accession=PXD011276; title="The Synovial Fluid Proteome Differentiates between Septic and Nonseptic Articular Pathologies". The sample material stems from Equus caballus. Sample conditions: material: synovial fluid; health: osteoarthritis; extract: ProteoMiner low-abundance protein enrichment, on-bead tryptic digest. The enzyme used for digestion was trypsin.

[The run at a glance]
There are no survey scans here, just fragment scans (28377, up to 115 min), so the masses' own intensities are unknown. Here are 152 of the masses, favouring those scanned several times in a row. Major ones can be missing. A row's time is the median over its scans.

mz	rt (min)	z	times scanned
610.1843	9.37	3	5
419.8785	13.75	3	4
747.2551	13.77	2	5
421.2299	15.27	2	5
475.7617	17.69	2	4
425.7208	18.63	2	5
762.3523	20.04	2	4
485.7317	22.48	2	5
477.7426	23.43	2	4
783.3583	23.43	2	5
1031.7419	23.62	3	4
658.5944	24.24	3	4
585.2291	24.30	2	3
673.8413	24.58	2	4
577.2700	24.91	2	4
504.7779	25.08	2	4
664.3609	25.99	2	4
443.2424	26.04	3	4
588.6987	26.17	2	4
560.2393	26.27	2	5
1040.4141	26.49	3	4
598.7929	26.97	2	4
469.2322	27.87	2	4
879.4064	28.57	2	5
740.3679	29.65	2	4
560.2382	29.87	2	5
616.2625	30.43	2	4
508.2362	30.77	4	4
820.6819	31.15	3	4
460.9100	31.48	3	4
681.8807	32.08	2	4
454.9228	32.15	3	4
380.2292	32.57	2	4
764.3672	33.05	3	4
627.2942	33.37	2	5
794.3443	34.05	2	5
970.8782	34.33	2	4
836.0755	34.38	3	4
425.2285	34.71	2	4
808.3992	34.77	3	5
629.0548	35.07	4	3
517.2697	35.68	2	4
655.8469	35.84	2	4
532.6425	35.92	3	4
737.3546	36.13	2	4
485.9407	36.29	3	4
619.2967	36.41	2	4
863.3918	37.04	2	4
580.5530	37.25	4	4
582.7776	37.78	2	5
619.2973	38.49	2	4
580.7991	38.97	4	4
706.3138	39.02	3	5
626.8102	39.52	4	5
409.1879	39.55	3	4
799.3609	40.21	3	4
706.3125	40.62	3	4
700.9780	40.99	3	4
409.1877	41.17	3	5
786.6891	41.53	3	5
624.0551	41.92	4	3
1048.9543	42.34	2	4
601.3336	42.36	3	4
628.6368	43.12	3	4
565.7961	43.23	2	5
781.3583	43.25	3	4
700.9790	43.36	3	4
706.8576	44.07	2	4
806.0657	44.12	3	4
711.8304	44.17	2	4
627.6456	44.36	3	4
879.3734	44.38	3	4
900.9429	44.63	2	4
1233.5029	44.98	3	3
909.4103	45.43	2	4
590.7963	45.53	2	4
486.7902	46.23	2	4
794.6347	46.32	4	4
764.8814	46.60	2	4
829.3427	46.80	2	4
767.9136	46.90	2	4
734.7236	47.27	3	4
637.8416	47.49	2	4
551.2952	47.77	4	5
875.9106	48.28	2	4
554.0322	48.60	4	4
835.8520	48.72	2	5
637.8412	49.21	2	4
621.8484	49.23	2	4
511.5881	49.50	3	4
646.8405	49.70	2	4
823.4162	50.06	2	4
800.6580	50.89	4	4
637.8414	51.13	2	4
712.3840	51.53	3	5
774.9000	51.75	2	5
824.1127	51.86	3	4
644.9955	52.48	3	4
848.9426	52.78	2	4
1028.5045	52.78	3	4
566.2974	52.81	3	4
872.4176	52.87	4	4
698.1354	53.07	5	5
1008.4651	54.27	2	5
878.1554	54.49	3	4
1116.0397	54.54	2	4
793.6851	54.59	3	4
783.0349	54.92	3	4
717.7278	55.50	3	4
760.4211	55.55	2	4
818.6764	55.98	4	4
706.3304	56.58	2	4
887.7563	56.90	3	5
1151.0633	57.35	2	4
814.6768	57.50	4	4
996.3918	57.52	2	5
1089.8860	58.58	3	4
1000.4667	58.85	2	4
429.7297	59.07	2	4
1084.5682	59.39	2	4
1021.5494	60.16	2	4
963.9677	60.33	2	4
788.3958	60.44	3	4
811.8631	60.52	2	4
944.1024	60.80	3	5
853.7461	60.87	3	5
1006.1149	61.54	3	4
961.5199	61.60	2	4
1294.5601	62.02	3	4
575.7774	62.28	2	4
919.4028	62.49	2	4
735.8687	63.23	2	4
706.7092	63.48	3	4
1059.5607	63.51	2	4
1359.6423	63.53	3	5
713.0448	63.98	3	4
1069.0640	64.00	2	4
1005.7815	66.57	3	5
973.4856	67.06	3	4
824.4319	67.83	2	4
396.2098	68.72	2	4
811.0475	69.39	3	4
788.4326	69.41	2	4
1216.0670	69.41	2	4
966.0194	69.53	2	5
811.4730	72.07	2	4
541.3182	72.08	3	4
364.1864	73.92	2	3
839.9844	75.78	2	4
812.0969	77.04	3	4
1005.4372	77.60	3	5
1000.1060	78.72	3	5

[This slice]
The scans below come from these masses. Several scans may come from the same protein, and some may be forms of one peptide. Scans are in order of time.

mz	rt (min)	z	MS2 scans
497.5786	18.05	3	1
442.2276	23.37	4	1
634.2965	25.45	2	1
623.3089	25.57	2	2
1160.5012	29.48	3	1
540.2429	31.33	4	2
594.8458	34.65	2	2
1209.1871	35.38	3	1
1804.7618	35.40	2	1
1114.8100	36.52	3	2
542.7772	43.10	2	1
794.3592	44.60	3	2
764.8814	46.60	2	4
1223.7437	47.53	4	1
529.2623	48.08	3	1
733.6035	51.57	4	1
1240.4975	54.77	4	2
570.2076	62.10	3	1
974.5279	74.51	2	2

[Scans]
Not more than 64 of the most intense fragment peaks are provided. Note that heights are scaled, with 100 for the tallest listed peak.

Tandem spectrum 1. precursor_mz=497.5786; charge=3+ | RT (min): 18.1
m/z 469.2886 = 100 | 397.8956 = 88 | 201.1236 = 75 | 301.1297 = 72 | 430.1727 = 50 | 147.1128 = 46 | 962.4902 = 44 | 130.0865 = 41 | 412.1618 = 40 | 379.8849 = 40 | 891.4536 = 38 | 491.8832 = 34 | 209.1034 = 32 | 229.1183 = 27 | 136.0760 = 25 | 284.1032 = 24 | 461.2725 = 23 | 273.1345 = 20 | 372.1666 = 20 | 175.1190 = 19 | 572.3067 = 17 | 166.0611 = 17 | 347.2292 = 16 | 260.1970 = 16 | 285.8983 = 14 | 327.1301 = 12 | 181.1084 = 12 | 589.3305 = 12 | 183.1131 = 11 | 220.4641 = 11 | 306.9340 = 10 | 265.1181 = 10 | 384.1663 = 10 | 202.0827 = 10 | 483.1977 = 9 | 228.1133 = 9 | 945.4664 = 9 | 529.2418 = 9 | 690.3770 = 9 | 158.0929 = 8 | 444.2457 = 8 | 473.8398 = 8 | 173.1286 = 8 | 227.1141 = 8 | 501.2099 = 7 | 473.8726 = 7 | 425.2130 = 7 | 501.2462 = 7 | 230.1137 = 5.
Identified fragments: 130.0865 y1-NH3, 136.0760 immonium Y, 147.1128 y1, 201.1236 a2, 202.0827 GGS internal, 229.1183 b2, 260.1970 y2, 347.2292 y3, 372.1666 YHA internal, 412.1618 EYH-H2O internal, 430.1727 EYH internal, 444.2457 y4-NH3, 461.2725 y4, 501.2099 EYHA internal, 501.2462 a4, 529.2418 b4, 572.3067 y5-NH3, 589.3305 y5, 690.3770 y6, 891.4536 y9, 945.4664 y10-NH3, 962.4902 y10
Call: VEYHAGGSTQNSIK [99%]
Source protein: Adenosine kinase (ADK, A0A5F5PGC3)

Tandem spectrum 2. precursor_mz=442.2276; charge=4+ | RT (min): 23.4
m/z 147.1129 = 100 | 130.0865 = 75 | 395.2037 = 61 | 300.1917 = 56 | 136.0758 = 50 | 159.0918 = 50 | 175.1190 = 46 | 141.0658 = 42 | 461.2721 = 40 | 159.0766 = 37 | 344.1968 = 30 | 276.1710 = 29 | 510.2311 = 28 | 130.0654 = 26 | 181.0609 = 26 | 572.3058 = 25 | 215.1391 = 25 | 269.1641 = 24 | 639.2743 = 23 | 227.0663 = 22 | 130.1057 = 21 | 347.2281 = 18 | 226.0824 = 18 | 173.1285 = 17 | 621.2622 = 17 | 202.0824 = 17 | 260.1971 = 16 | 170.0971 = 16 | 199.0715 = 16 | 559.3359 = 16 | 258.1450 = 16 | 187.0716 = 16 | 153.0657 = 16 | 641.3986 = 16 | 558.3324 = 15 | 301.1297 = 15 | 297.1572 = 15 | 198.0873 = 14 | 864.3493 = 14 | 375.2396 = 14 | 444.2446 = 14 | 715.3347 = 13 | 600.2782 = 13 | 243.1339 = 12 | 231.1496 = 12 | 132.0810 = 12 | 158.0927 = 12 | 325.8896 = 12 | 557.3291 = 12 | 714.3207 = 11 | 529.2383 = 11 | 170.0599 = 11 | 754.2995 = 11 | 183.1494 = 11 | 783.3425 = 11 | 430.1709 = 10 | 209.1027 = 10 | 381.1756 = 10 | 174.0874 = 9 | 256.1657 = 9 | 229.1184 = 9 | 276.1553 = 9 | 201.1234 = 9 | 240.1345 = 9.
Compared with scan 1, this peptide measures about 275.17 Da heavier. Recurring here: that scan's y1, y2, y3 and y4.
Identified fragments: 130.0865 y1-NH3, 136.0758 immonium Y, 147.1129 y1, 202.0824 GGS internal, 260.1971 y2, 276.1710 b2, 347.2281 y3, 375.2396 b3, 430.1709 EYH internal, 444.2446 y4-NH3, 461.2721 y4, 529.2383 VEYH internal, 572.3058 y5-NH3
Call: FKVEYHAGGSTQNSIK [90%]
Source protein: Adenosine kinase (ADK, A0A5F5PGC3)

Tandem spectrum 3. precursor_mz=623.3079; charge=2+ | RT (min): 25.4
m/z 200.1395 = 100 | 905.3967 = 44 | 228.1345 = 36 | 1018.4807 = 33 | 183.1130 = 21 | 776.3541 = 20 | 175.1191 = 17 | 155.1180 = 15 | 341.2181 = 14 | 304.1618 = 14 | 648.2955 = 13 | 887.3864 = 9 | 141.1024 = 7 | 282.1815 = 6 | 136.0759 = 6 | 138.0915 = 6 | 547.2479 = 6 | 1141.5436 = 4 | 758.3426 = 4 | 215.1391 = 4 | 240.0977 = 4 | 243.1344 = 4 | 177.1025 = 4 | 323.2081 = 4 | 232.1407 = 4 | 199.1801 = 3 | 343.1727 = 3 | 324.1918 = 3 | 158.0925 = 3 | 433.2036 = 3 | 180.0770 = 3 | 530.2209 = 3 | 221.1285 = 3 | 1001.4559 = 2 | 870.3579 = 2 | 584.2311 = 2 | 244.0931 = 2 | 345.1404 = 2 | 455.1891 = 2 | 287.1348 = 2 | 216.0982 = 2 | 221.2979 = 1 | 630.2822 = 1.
Identified fragments: 158.0925 y1-NH3, 175.1191 y1, 200.1395 a2, 215.1391 IE-CO internal, 216.0982 TN internal, 228.1345 b2, 243.1344 IE internal, 244.0931 NE internal, 287.1348 y2-NH3, 304.1618 y2, 323.2081 b3-H2O, 324.1918 b3-NH3, 341.2181 b3, 345.1404 TNE internal, 433.2036 y3, 530.2209 y4-NH3, 547.2479 y4, 630.2822 y5-H2O, 648.2955 y5, 758.3426 y6-H2O, 776.3541 y6, 887.3864 y7-H2O, 905.3967 y7, 1001.4559 y8-NH3, 1018.4807 y8
Call: NLIEQTNEER [99%]
Source protein: Clusterin (CLU, Q29482)

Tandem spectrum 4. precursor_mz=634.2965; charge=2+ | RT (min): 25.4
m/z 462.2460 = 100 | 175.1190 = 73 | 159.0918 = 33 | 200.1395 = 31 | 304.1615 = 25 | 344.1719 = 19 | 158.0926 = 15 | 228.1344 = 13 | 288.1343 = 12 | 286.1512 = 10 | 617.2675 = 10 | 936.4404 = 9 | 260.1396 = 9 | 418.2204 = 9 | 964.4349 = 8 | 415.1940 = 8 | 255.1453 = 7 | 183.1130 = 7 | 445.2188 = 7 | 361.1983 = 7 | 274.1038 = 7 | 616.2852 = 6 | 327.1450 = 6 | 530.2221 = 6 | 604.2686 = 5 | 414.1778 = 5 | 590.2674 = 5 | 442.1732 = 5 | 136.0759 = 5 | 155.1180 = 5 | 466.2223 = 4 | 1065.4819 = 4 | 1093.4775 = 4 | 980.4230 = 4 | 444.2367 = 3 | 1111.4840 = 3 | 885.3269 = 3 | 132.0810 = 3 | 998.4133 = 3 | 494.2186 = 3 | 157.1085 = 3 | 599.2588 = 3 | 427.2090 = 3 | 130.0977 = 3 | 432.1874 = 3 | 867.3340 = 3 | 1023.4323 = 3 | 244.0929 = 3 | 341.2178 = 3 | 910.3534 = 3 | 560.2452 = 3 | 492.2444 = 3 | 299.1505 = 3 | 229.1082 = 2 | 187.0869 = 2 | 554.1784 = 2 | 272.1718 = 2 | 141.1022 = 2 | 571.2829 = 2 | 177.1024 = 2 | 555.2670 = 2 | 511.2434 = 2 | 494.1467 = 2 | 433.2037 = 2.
Compared with scan 3, this peptide measures about 21.98 Da heavier. The peaks in common include that scan's b2, b3, y1, y2 and y3.
Identified fragments: 157.1085 y1-H2O, 158.0926 y1-NH3, 175.1190 y1, 200.1395 a2, 228.1344 b2, 286.1512 y2-H2O, 304.1615 y2, 341.2178 b3, 415.1940 y3-H2O, 433.2037 y3, 492.2444 b4, 494.2186 IE(na)QT internal, 530.2221 y4-NH3, 910.3534 y7-NH3, 936.4404 a8, 964.4349 b8, 1023.4323 y8-NH3, 1065.4819 a9, 1093.4775 b9
Call: NLIEQTNEER + a sodium ion in place of a proton (+21.982 Da) (site open) [90%]
Source protein: Clusterin (CLU, Q29482)

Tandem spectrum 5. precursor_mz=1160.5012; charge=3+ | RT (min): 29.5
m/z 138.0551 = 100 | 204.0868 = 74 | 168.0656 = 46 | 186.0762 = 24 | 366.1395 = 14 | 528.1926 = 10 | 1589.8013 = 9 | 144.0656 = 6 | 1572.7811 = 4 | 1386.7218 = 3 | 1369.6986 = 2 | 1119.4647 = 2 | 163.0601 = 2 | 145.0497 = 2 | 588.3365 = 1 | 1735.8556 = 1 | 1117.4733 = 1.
Identified fragments: no ion series assigned
Call: no reliable match

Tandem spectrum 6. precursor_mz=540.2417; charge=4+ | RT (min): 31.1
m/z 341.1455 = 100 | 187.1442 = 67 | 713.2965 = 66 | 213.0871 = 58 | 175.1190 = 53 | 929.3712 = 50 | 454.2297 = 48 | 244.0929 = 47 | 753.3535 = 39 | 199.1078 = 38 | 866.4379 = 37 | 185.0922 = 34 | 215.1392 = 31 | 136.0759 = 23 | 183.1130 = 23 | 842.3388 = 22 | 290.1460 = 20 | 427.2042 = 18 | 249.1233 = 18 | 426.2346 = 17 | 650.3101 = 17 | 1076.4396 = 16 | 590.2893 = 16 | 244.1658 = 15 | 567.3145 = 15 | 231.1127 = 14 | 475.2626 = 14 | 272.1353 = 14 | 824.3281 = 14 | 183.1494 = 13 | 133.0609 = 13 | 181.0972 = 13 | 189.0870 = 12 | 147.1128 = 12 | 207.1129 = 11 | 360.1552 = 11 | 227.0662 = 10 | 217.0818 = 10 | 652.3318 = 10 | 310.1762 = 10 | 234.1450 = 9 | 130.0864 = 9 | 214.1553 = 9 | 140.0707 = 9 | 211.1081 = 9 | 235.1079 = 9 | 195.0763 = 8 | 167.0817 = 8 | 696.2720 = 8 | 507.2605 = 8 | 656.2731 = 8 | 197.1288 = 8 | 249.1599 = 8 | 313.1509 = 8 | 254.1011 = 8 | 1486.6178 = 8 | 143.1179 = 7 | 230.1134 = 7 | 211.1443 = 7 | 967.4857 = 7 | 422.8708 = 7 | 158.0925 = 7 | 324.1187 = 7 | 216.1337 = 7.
Identified fragments: no ion series assigned
Call: no reliable match

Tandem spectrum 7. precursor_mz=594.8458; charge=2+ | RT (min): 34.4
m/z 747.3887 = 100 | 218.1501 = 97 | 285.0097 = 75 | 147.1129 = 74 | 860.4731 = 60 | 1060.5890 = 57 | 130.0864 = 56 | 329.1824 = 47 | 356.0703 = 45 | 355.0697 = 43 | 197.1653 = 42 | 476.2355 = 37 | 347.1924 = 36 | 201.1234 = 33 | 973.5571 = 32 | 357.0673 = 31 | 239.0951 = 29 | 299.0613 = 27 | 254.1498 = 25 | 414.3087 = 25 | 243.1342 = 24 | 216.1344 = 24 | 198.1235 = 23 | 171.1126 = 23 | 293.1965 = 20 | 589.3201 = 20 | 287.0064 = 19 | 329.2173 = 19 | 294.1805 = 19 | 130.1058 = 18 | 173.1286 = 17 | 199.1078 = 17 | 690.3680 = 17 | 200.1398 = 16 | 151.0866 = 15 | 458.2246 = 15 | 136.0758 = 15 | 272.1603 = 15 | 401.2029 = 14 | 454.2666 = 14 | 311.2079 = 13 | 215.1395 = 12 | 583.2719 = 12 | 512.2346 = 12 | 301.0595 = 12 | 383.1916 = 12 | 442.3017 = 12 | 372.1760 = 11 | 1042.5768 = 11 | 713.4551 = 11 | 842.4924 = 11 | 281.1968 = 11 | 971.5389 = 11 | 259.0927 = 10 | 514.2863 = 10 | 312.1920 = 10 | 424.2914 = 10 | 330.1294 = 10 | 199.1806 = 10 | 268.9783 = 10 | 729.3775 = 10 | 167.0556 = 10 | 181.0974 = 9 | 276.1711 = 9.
Identified fragments: 130.0864 y1-NH3, 147.1129 y1, 171.1126 LG internal, 198.1235 b2-H2O, 199.1078 b2-NH3, 200.1398 y2-H2O, 201.1234 y2-NH3, 215.1395 TL internal, 216.1344 b2, 218.1501 y2, 243.1342 LE internal, 254.1498 LGT-H2O internal, 259.0927 EE internal, 272.1603 LGT internal, 311.2079 b3-H2O, 312.1920 b3-NH3, 329.1824 y3-H2O, 329.2173 b3, 330.1294 EEA internal, 347.1924 y3, 372.1760 LEE internal, 401.2029 GTLE internal, 414.3087 a4, 424.2914 b4-H2O, 442.3017 b4, 458.2246 y4-H2O, 476.2355 y4, 589.3201 y5, 690.3680 y6, 713.4551 b7, 729.3775 y7-H2O, 747.3887 y7, 842.4924 b8, 860.4731 y8, 971.5389 b9, 973.5571 y9, 1042.5768 b10, 1060.5890 y10
Call: KSLLGTLEEAK [99%]
Source protein: Clusterin (CLU, Q29482)

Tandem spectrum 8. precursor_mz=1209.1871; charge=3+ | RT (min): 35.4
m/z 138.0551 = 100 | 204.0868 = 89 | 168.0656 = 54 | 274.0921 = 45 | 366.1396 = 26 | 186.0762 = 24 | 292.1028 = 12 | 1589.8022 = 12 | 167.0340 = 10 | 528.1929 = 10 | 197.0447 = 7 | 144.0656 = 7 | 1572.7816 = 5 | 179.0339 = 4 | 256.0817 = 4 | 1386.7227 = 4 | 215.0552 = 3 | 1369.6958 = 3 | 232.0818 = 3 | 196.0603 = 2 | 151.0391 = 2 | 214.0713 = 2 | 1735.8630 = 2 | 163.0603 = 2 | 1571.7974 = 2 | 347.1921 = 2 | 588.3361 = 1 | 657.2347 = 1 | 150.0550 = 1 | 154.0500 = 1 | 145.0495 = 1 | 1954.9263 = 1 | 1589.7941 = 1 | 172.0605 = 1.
Identified fragments: no ion series assigned
Call: no confident match

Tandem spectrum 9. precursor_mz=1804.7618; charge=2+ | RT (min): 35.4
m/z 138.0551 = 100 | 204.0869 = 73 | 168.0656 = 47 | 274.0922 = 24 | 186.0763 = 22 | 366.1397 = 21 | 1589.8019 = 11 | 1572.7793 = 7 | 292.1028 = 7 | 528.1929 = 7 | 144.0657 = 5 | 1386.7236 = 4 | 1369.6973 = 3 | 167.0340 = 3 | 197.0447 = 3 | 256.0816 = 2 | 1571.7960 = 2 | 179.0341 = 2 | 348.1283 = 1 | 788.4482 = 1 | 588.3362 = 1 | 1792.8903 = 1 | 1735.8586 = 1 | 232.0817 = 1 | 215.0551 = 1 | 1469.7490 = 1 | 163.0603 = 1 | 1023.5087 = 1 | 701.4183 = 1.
Identified fragments: 138.0551 HexNAc fragment, 144.0657 HexNAc fragment, 168.0656 HexNAc-2H2O, 186.0763 HexNAc-H2O, 204.0869 HexNAc, 274.0922 NeuAc-H2O, 292.1028 NeuAc, 366.1397 HexHexNAc, 528.1929 Hex2HexNAc, 588.3362 y5, 701.4183 y6, 788.4482 y7, 1023.5087 b9-NH3, 1386.7236 Y0, 1589.8019 Y1, 1735.8586 Y1+Fuc, 1792.8903 Y2
Call: QELN(HexNAc4Hex6Fuc1NeuAc1)NSLQLAEK [90%]
Source protein: Clusterin (CLU, Q29482)

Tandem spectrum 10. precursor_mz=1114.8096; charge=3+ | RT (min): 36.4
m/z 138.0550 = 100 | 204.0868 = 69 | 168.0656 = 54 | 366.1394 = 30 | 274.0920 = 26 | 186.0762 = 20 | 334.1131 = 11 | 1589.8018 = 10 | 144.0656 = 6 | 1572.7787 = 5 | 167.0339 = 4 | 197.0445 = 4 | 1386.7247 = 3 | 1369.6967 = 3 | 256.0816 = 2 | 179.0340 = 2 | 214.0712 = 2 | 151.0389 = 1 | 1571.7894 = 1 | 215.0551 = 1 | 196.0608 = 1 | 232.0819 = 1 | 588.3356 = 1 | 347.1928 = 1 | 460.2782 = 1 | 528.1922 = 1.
Identified fragments: 138.0550 HexNAc fragment, 144.0656 HexNAc fragment, 168.0656 HexNAc-2H2O, 186.0762 HexNAc-H2O, 204.0868 HexNAc, 274.0920 NeuAc-H2O, 347.1928 y3, 366.1394 HexHexNAc, 460.2782 y4, 528.1922 Hex2HexNAc, 588.3356 y5, 1386.7247 Y0, 1589.8018 Y1
Call: QELNNSLQLAEK with an N-glycan of about 1955 Da, composition not settled, taking the precursor as the M+1 isotope peak [90%]
Source protein: Clusterin (CLU, Q29482)

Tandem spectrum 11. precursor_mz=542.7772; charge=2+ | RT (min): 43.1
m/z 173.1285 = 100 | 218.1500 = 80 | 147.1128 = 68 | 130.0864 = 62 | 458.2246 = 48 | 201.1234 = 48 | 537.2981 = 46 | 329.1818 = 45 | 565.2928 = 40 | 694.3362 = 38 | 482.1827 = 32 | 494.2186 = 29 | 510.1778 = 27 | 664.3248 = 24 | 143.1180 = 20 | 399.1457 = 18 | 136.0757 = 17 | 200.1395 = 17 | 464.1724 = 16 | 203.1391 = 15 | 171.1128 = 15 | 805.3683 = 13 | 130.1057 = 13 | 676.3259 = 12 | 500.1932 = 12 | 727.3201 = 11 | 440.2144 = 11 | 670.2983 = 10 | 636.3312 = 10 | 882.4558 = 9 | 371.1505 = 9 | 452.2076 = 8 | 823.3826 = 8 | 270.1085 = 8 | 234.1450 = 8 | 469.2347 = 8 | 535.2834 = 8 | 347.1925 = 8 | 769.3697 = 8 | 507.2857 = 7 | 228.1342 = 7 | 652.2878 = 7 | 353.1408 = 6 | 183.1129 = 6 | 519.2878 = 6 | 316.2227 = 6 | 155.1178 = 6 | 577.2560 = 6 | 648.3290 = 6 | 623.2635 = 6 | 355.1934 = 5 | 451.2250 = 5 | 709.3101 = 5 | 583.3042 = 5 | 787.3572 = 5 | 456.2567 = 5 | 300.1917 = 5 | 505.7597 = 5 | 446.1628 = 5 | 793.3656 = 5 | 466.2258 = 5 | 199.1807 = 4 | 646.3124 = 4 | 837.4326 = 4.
Identified fragments: 130.0864 y1-NH3, 147.1128 y1, 173.1285 a2, 183.1129 b2-H2O, 200.1395 y2-H2O, 201.1234 b2, 218.1500 y2, 353.1408 y3-H2O, 371.1505 y3, 482.1827 y4-H2O, 500.1932 y4
Call: SLLGTLEEAK with an aluminium ion in place of three protons (+23.958 Da) (unlocalised) [90%]
Source protein: Clusterin (CLU, Q29482)

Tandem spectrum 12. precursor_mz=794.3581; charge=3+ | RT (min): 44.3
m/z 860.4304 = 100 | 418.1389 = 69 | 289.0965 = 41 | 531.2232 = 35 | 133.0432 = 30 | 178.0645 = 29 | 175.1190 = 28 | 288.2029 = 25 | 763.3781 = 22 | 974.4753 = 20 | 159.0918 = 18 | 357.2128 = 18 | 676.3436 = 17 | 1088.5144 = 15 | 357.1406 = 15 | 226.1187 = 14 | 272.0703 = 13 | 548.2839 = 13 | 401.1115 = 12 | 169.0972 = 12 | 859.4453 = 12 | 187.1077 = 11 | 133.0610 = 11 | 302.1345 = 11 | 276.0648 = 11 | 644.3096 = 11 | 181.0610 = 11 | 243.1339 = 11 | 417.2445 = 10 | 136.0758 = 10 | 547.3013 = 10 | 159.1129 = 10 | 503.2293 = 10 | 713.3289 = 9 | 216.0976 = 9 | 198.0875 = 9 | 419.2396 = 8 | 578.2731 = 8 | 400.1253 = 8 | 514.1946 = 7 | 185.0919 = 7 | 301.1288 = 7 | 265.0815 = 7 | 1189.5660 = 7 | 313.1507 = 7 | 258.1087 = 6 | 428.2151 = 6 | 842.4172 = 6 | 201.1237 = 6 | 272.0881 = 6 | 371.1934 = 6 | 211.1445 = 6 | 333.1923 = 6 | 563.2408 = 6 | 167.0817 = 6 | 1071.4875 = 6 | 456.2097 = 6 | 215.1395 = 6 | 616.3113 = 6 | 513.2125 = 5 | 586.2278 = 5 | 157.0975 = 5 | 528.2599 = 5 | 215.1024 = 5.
Identified fragments: 133.0432 a1, 157.0975 PS-CO internal, 159.1129 SV-CO internal, 167.0817 PS-H2O internal, 169.0972 SV-H2O internal, 175.1190 y1, 185.0919 PS internal, 187.1077 SV internal, 198.0875 TN-H2O internal, 201.1237 LS internal, 215.1024 VD internal, 215.1395 EI-CO internal, 216.0976 TN internal, 243.1339 EI internal, 258.1087 QE internal, 272.0703 b2-NH3, 276.0648 DC(cam) internal, 288.2029 y2, 289.0965 b2, 302.1345 SVD internal, 313.1507 PSQ internal, 371.1934 QEI internal, 400.1253 b3-H2O, 401.1115 b3-NH3, 417.2445 y3, 418.1389 b3, 503.2293 a4, 513.2125 b4-H2O, 514.1946 b4-NH3, 531.2232 b4, 548.2839 y4, 616.3113 a5, 644.3096 b5, 676.3436 y5, 713.3289 b6-H2O, 763.3781 y6, 842.4172 y7-H2O, 860.4304 y7, 974.4753 y8, 1071.4875 y9-NH3, 1088.5144 y9, 1189.5660 y10
Call: C(cam)QEILSVDC(cam)STNNPSQMQ(deam)LR [95%]
Source protein: Clusterin (CLU, Q29482)

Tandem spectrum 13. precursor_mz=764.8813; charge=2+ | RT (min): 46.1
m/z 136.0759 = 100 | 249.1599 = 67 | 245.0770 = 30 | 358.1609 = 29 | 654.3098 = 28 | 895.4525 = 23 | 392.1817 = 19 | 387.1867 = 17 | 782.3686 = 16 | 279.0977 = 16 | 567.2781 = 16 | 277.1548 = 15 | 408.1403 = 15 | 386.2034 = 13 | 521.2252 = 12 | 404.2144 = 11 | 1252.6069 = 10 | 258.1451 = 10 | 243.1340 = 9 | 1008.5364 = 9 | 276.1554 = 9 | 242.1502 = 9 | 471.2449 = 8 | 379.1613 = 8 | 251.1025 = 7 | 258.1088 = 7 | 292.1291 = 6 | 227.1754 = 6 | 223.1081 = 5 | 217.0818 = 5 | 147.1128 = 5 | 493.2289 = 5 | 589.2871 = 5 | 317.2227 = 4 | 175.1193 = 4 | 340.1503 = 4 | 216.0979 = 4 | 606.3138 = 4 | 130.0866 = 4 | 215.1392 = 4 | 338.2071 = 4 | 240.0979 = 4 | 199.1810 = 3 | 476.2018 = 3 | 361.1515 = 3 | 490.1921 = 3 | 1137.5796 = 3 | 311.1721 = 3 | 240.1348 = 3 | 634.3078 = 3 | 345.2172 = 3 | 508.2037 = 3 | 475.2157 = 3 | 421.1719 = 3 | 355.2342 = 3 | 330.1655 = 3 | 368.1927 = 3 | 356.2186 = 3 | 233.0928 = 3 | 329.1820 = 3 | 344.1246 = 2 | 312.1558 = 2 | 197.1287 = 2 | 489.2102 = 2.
Identified fragments: 130.0866 y1-NH3, 136.0759 immonium Y, 147.1128 y1, 199.1810 LL-CO internal, 215.1392 EL-CO internal, 216.0979 QS internal, 217.0818 DE-CO internal, 223.1081 SY-CO internal, 227.1754 LL internal, 233.0928 SY-H2O internal, 240.0979 QE-H2O internal, 242.1502 LQ internal, 243.1340 EL internal, 245.0770 DE internal, 249.1599 a2, 251.1025 SY internal, 258.1088 QE internal, 258.1451 y2-H2O, 276.1554 y2, 277.1548 b2, 279.0977 YD internal, 292.1291 YQ internal, 311.1721 LQS-H2O internal, 329.1820 LQS internal, 338.2071 ELL-H2O internal, 340.1503 DEL-H2O internal, 355.2342 LLQ internal, 356.2186 ELL internal, 358.1609 DEL internal, 361.1515 QSY-H2O internal, 379.1613 QSY internal, 386.2034 y3-H2O, 387.1867 y3-NH3, 392.1817 b3, 404.2144 y3, 408.1403 YDE internal, 421.1719 YQE internal, 471.2449 DELL internal, 493.2289 a4, 508.2037 SYQE internal, 521.2252 b4, 567.2781 y4, 606.3138 a5, 634.3078 b5, 654.3098 y5, 782.3686 y6, 895.4525 y7, 1008.5364 y8, 1137.5796 y9, 1252.6069 y10
Call: LYDELLQSYQEK [99%]
Source protein: Clusterin (CLU, Q29482)

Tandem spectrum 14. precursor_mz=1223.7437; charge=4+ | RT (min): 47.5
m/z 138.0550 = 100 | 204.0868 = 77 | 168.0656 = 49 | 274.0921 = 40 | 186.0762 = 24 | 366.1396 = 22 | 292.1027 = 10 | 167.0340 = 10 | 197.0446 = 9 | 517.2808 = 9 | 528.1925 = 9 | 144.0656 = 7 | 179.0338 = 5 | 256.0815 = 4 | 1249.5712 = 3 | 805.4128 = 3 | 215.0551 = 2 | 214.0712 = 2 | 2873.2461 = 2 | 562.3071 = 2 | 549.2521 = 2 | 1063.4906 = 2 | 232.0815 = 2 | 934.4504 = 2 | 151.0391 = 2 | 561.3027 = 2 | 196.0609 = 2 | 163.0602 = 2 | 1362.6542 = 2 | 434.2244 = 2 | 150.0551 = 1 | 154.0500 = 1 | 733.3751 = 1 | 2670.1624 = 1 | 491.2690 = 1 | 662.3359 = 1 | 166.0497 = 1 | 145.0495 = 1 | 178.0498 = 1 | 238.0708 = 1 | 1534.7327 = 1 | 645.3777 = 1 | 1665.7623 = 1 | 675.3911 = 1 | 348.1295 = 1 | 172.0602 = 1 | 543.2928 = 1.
Identified fragments: 138.0550 HexNAc fragment, 144.0656 HexNAc fragment, 168.0656 HexNAc-2H2O, 186.0762 HexNAc-H2O, 204.0868 HexNAc, 274.0921 NeuAc-H2O, 292.1027 NeuAc, 366.1396 HexHexNAc, 517.2808 y4, 528.1925 Hex2HexNAc, 645.3777 y5, 805.4128 y6, 934.4504 y7, 1063.4906 y8, 1249.5712 y9, 1362.6542 y10, 1534.7327 y12, 2670.1624 Y0, 2873.2461 Y1
Call: ESQGVC(cam)NETMTALWEEC(cam)KPC(cam)LK, glycosylated (about 2222 Da of glycan, composition uncertain) [90%]
Source protein: Clusterin (CLU, Q29482)

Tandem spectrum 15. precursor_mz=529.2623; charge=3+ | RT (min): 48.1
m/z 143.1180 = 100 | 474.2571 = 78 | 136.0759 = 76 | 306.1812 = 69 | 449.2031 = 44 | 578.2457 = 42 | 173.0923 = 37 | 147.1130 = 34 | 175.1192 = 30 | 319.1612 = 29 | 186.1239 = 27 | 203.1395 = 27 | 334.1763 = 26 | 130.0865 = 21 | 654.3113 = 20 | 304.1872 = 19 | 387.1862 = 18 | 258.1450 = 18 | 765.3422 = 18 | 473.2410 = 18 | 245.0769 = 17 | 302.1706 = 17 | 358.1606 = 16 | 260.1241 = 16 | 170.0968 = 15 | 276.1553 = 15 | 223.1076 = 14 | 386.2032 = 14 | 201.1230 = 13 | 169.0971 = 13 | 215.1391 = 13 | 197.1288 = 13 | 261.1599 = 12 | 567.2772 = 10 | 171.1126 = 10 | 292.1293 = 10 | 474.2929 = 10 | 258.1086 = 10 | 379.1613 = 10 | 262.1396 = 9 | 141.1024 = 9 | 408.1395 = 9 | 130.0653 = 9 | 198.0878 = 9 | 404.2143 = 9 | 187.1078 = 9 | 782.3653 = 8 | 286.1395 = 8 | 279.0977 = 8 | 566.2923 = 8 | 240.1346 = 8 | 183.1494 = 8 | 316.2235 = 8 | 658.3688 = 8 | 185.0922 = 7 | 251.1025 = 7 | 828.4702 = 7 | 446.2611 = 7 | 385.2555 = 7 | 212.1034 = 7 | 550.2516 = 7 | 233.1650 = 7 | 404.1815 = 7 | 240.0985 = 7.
Against scan 13, the neutral mass is about 57.02 Da heavier. The peaks in common include scan 13's y1, y2, y3, y4, y5 and y6. Moved by the same mass: that scan's b2 to 334.1763, b3 to 449.2031, b4 to 578.2457.
Identified fragments: 130.0865 y1-NH3, 136.0759 immonium Y, 143.1180 a1, 147.1130 y1, 171.1126 b1, 223.1076 SY-CO internal, 240.0985 QE-H2O internal, 245.0769 DE internal, 251.1025 SY internal, 258.1086 QE internal, 258.1450 y2-H2O, 276.1553 y2, 279.0977 YD internal, 292.1293 YQ internal, 306.1812 a2, 334.1763 b2, 358.1606 DEL internal, 379.1613 QSY internal, 386.2032 y3-H2O, 387.1862 y3-NH3, 404.2143 y3, 408.1395 YDE internal, 449.2031 b3, 550.2516 y4-NH3, 567.2772 y4, 578.2457 b4, 654.3113 y5, 765.3422 y6-NH3, 782.3653 y6
Call: (cam)-LYDELLQSYQEK [90%]
Source protein: Clusterin (CLU, Q29482)

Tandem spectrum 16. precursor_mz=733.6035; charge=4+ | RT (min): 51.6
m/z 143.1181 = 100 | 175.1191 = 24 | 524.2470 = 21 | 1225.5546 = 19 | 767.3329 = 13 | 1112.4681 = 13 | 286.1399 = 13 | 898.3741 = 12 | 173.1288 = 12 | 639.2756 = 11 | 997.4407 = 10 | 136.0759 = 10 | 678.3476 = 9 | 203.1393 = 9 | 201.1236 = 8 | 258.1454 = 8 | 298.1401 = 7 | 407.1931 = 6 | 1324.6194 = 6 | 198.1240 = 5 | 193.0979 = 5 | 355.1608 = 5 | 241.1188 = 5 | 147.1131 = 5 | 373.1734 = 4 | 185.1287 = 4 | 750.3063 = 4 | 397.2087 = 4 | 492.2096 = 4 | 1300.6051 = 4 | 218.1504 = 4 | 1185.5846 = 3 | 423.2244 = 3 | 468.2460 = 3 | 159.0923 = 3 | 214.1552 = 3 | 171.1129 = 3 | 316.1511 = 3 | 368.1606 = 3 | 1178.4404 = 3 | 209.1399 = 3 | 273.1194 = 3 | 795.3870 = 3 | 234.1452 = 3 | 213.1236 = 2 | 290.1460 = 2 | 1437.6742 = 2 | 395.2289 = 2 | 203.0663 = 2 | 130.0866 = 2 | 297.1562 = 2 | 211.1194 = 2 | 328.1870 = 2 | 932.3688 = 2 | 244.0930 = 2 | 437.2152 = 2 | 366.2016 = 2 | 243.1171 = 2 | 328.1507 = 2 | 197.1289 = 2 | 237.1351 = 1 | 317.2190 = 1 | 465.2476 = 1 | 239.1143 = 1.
Identified fragments: 143.1181 a1, 171.1129 b1, 173.1288 SL-CO internal, 175.1191 y1, 201.1236 SL internal, 203.0663 DS internal, 209.1399 HV-CO internal, 211.1194 TH-CO internal, 237.1351 HV internal, 239.1143 TH internal, 244.0930 EN internal, 258.1454 a2, 273.1194 y2-NH3, 286.1399 b2, 290.1460 y2, 298.1401 DSL-H2O internal, 316.1511 DSL internal, 328.1870 VLD internal, 355.1608 b3-H2O, 373.1734 b3, 437.2152 y3, 465.2476 HVLD internal, 468.2460 b4-H2O, 524.2470 y4, 639.2756 y5, 750.3063 y6-NH3, 767.3329 y6, 795.3870 b13-H2O²⁺, 898.3741 y7, 997.4407 y8, 1112.4681 y9, 1225.5546 y10, 1324.6194 y11
Call: (cam)-IDSLLENDRQQTHVLDVMQDSFDR [90%]
Source protein: Clusterin (CLU, Q29482)

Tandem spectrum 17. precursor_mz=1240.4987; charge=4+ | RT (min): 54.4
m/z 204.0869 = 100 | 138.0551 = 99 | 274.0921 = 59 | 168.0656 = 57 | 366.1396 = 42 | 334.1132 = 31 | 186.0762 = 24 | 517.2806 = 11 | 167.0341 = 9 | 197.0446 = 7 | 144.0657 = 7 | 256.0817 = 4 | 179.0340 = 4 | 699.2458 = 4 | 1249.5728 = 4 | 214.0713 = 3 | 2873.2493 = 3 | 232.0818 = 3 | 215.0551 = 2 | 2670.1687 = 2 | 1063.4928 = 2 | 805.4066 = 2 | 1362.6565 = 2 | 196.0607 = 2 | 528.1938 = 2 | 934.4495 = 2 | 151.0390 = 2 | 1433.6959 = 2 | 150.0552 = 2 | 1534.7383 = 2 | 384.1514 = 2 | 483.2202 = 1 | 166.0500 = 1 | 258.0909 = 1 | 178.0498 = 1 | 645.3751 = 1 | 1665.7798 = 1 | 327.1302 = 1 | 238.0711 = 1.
Identified fragments: 138.0551 HexNAc fragment, 144.0657 HexNAc fragment, 168.0656 HexNAc-2H2O, 186.0762 HexNAc-H2O, 204.0869 HexNAc, 258.0909 PC(cam) internal, 274.0921 NeuAc-H2O, 327.1302 b3-H2O, 366.1396 HexHexNAc, 384.1514 b4-H2O, 483.2202 b5-H2O, 517.2806 y4, 528.1938 Hex2HexNAc, 645.3751 y5, 805.4066 y6, 934.4495 y7, 1063.4928 y8, 1249.5728 y9, 1362.6565 y10, 1433.6959 y11, 1534.7383 y12, 1665.7798 y13, 2670.1687 Y0, 2873.2493 Y1
Call: ESQGVC(cam)NETMTALWEEC(cam)KPC(cam)LK, glycosylated (about 2288 Da of glycan, composition uncertain), taking the precursor as the M+1 isotope peak [90%]
Source protein: Clusterin (CLU, Q29482)

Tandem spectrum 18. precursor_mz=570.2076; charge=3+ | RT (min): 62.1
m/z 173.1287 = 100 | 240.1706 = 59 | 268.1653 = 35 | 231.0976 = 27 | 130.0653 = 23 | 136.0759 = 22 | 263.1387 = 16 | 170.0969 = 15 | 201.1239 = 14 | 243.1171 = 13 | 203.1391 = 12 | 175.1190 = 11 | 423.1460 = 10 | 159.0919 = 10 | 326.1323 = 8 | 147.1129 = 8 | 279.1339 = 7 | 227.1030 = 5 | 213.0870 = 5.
Identified fragments: no ion series assigned
Call: unknown

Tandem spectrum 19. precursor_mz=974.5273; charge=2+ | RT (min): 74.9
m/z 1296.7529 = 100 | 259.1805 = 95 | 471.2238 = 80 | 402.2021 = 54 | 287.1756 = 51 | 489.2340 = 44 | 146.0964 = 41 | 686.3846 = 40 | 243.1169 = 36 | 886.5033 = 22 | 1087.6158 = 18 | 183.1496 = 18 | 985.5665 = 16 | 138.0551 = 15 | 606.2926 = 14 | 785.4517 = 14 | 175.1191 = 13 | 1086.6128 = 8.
Identified fragments: 175.1191 y1, 259.1805 a2, 287.1756 b2, 402.2021 b3, 471.2238 b4-H2O, 489.2340 b4, 686.3846 y6, 785.4517 y7, 886.5033 y8, 985.5665 y9, 1086.6128 y10, 1296.7529 y12
Call: (+26)-LFDSYPITVTVPEVVSR [90%]
Source protein: Clusterin (CLU, Q29482)

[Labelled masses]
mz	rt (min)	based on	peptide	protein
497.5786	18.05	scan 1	VEYHAGGSTQNSIK	ADK
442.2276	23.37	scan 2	FKVEYHAGGSTQNSIK	ADK
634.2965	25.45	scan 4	NLIEQTNEER plus a sodium ion in place of a proton (+21.982 Da), site not determined	CLU
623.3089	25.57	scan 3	NLIEQTNEER	CLU
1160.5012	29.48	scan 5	no label	-
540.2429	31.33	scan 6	no label	-
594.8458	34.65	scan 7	KSLLGTLEEAK	CLU
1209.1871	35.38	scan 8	no label	-
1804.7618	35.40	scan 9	QELN(HexNAc4Hex6Fuc1NeuAc1)NSLQLAEK	CLU
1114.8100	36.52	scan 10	QELNNSLQLAEK plus an N-glycan near 1955 Da; its composition is open, taking the precursor as the M+1 isotope peak	CLU
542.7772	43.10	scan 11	SLLGTLEEAK with an aluminium ion in place of three protons (+23.958 Da) (unlocalised)	CLU
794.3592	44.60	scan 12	C(cam)QEILSVDC(cam)STNNPSQMQ(deam)LR	CLU
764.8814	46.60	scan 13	LYDELLQSYQEK	CLU
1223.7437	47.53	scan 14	ESQGVC(cam)NETMTALWEEC(cam)KPC(cam)LK with an N-glycan of about 2222 Da, composition not settled	CLU
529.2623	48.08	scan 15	(cam)-LYDELLQSYQEK	CLU
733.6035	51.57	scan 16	(cam)-IDSLLENDRQQTHVLDVMQDSFDR	CLU
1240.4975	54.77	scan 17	ESQGVC(cam)NETMTALWEEC(cam)KPC(cam)LK plus an N-glycan near 2288 Da; its composition is open, taking the precursor as the M+1 isotope peak	CLU
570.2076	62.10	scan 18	no label	-
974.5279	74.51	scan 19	(+26)-LFDSYPITVTVPEVVSR	CLU

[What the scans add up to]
- Scans 1 and 2: 2 peptides of Adenosine kinase (ADK, A0A5F5PGC3). These scans cover residues 73-88 of its 362 residues.
- Scans 3, 4, 7, 9, 10, 11, 12, 13, 14, 15, 16, 17 and 19: 9 peptides of Clusterin (CLU, Q29482). These scans cover residues 57-77, 96-117, 158-181, 305-336, 340-351 and 409-425 of its 449 residues.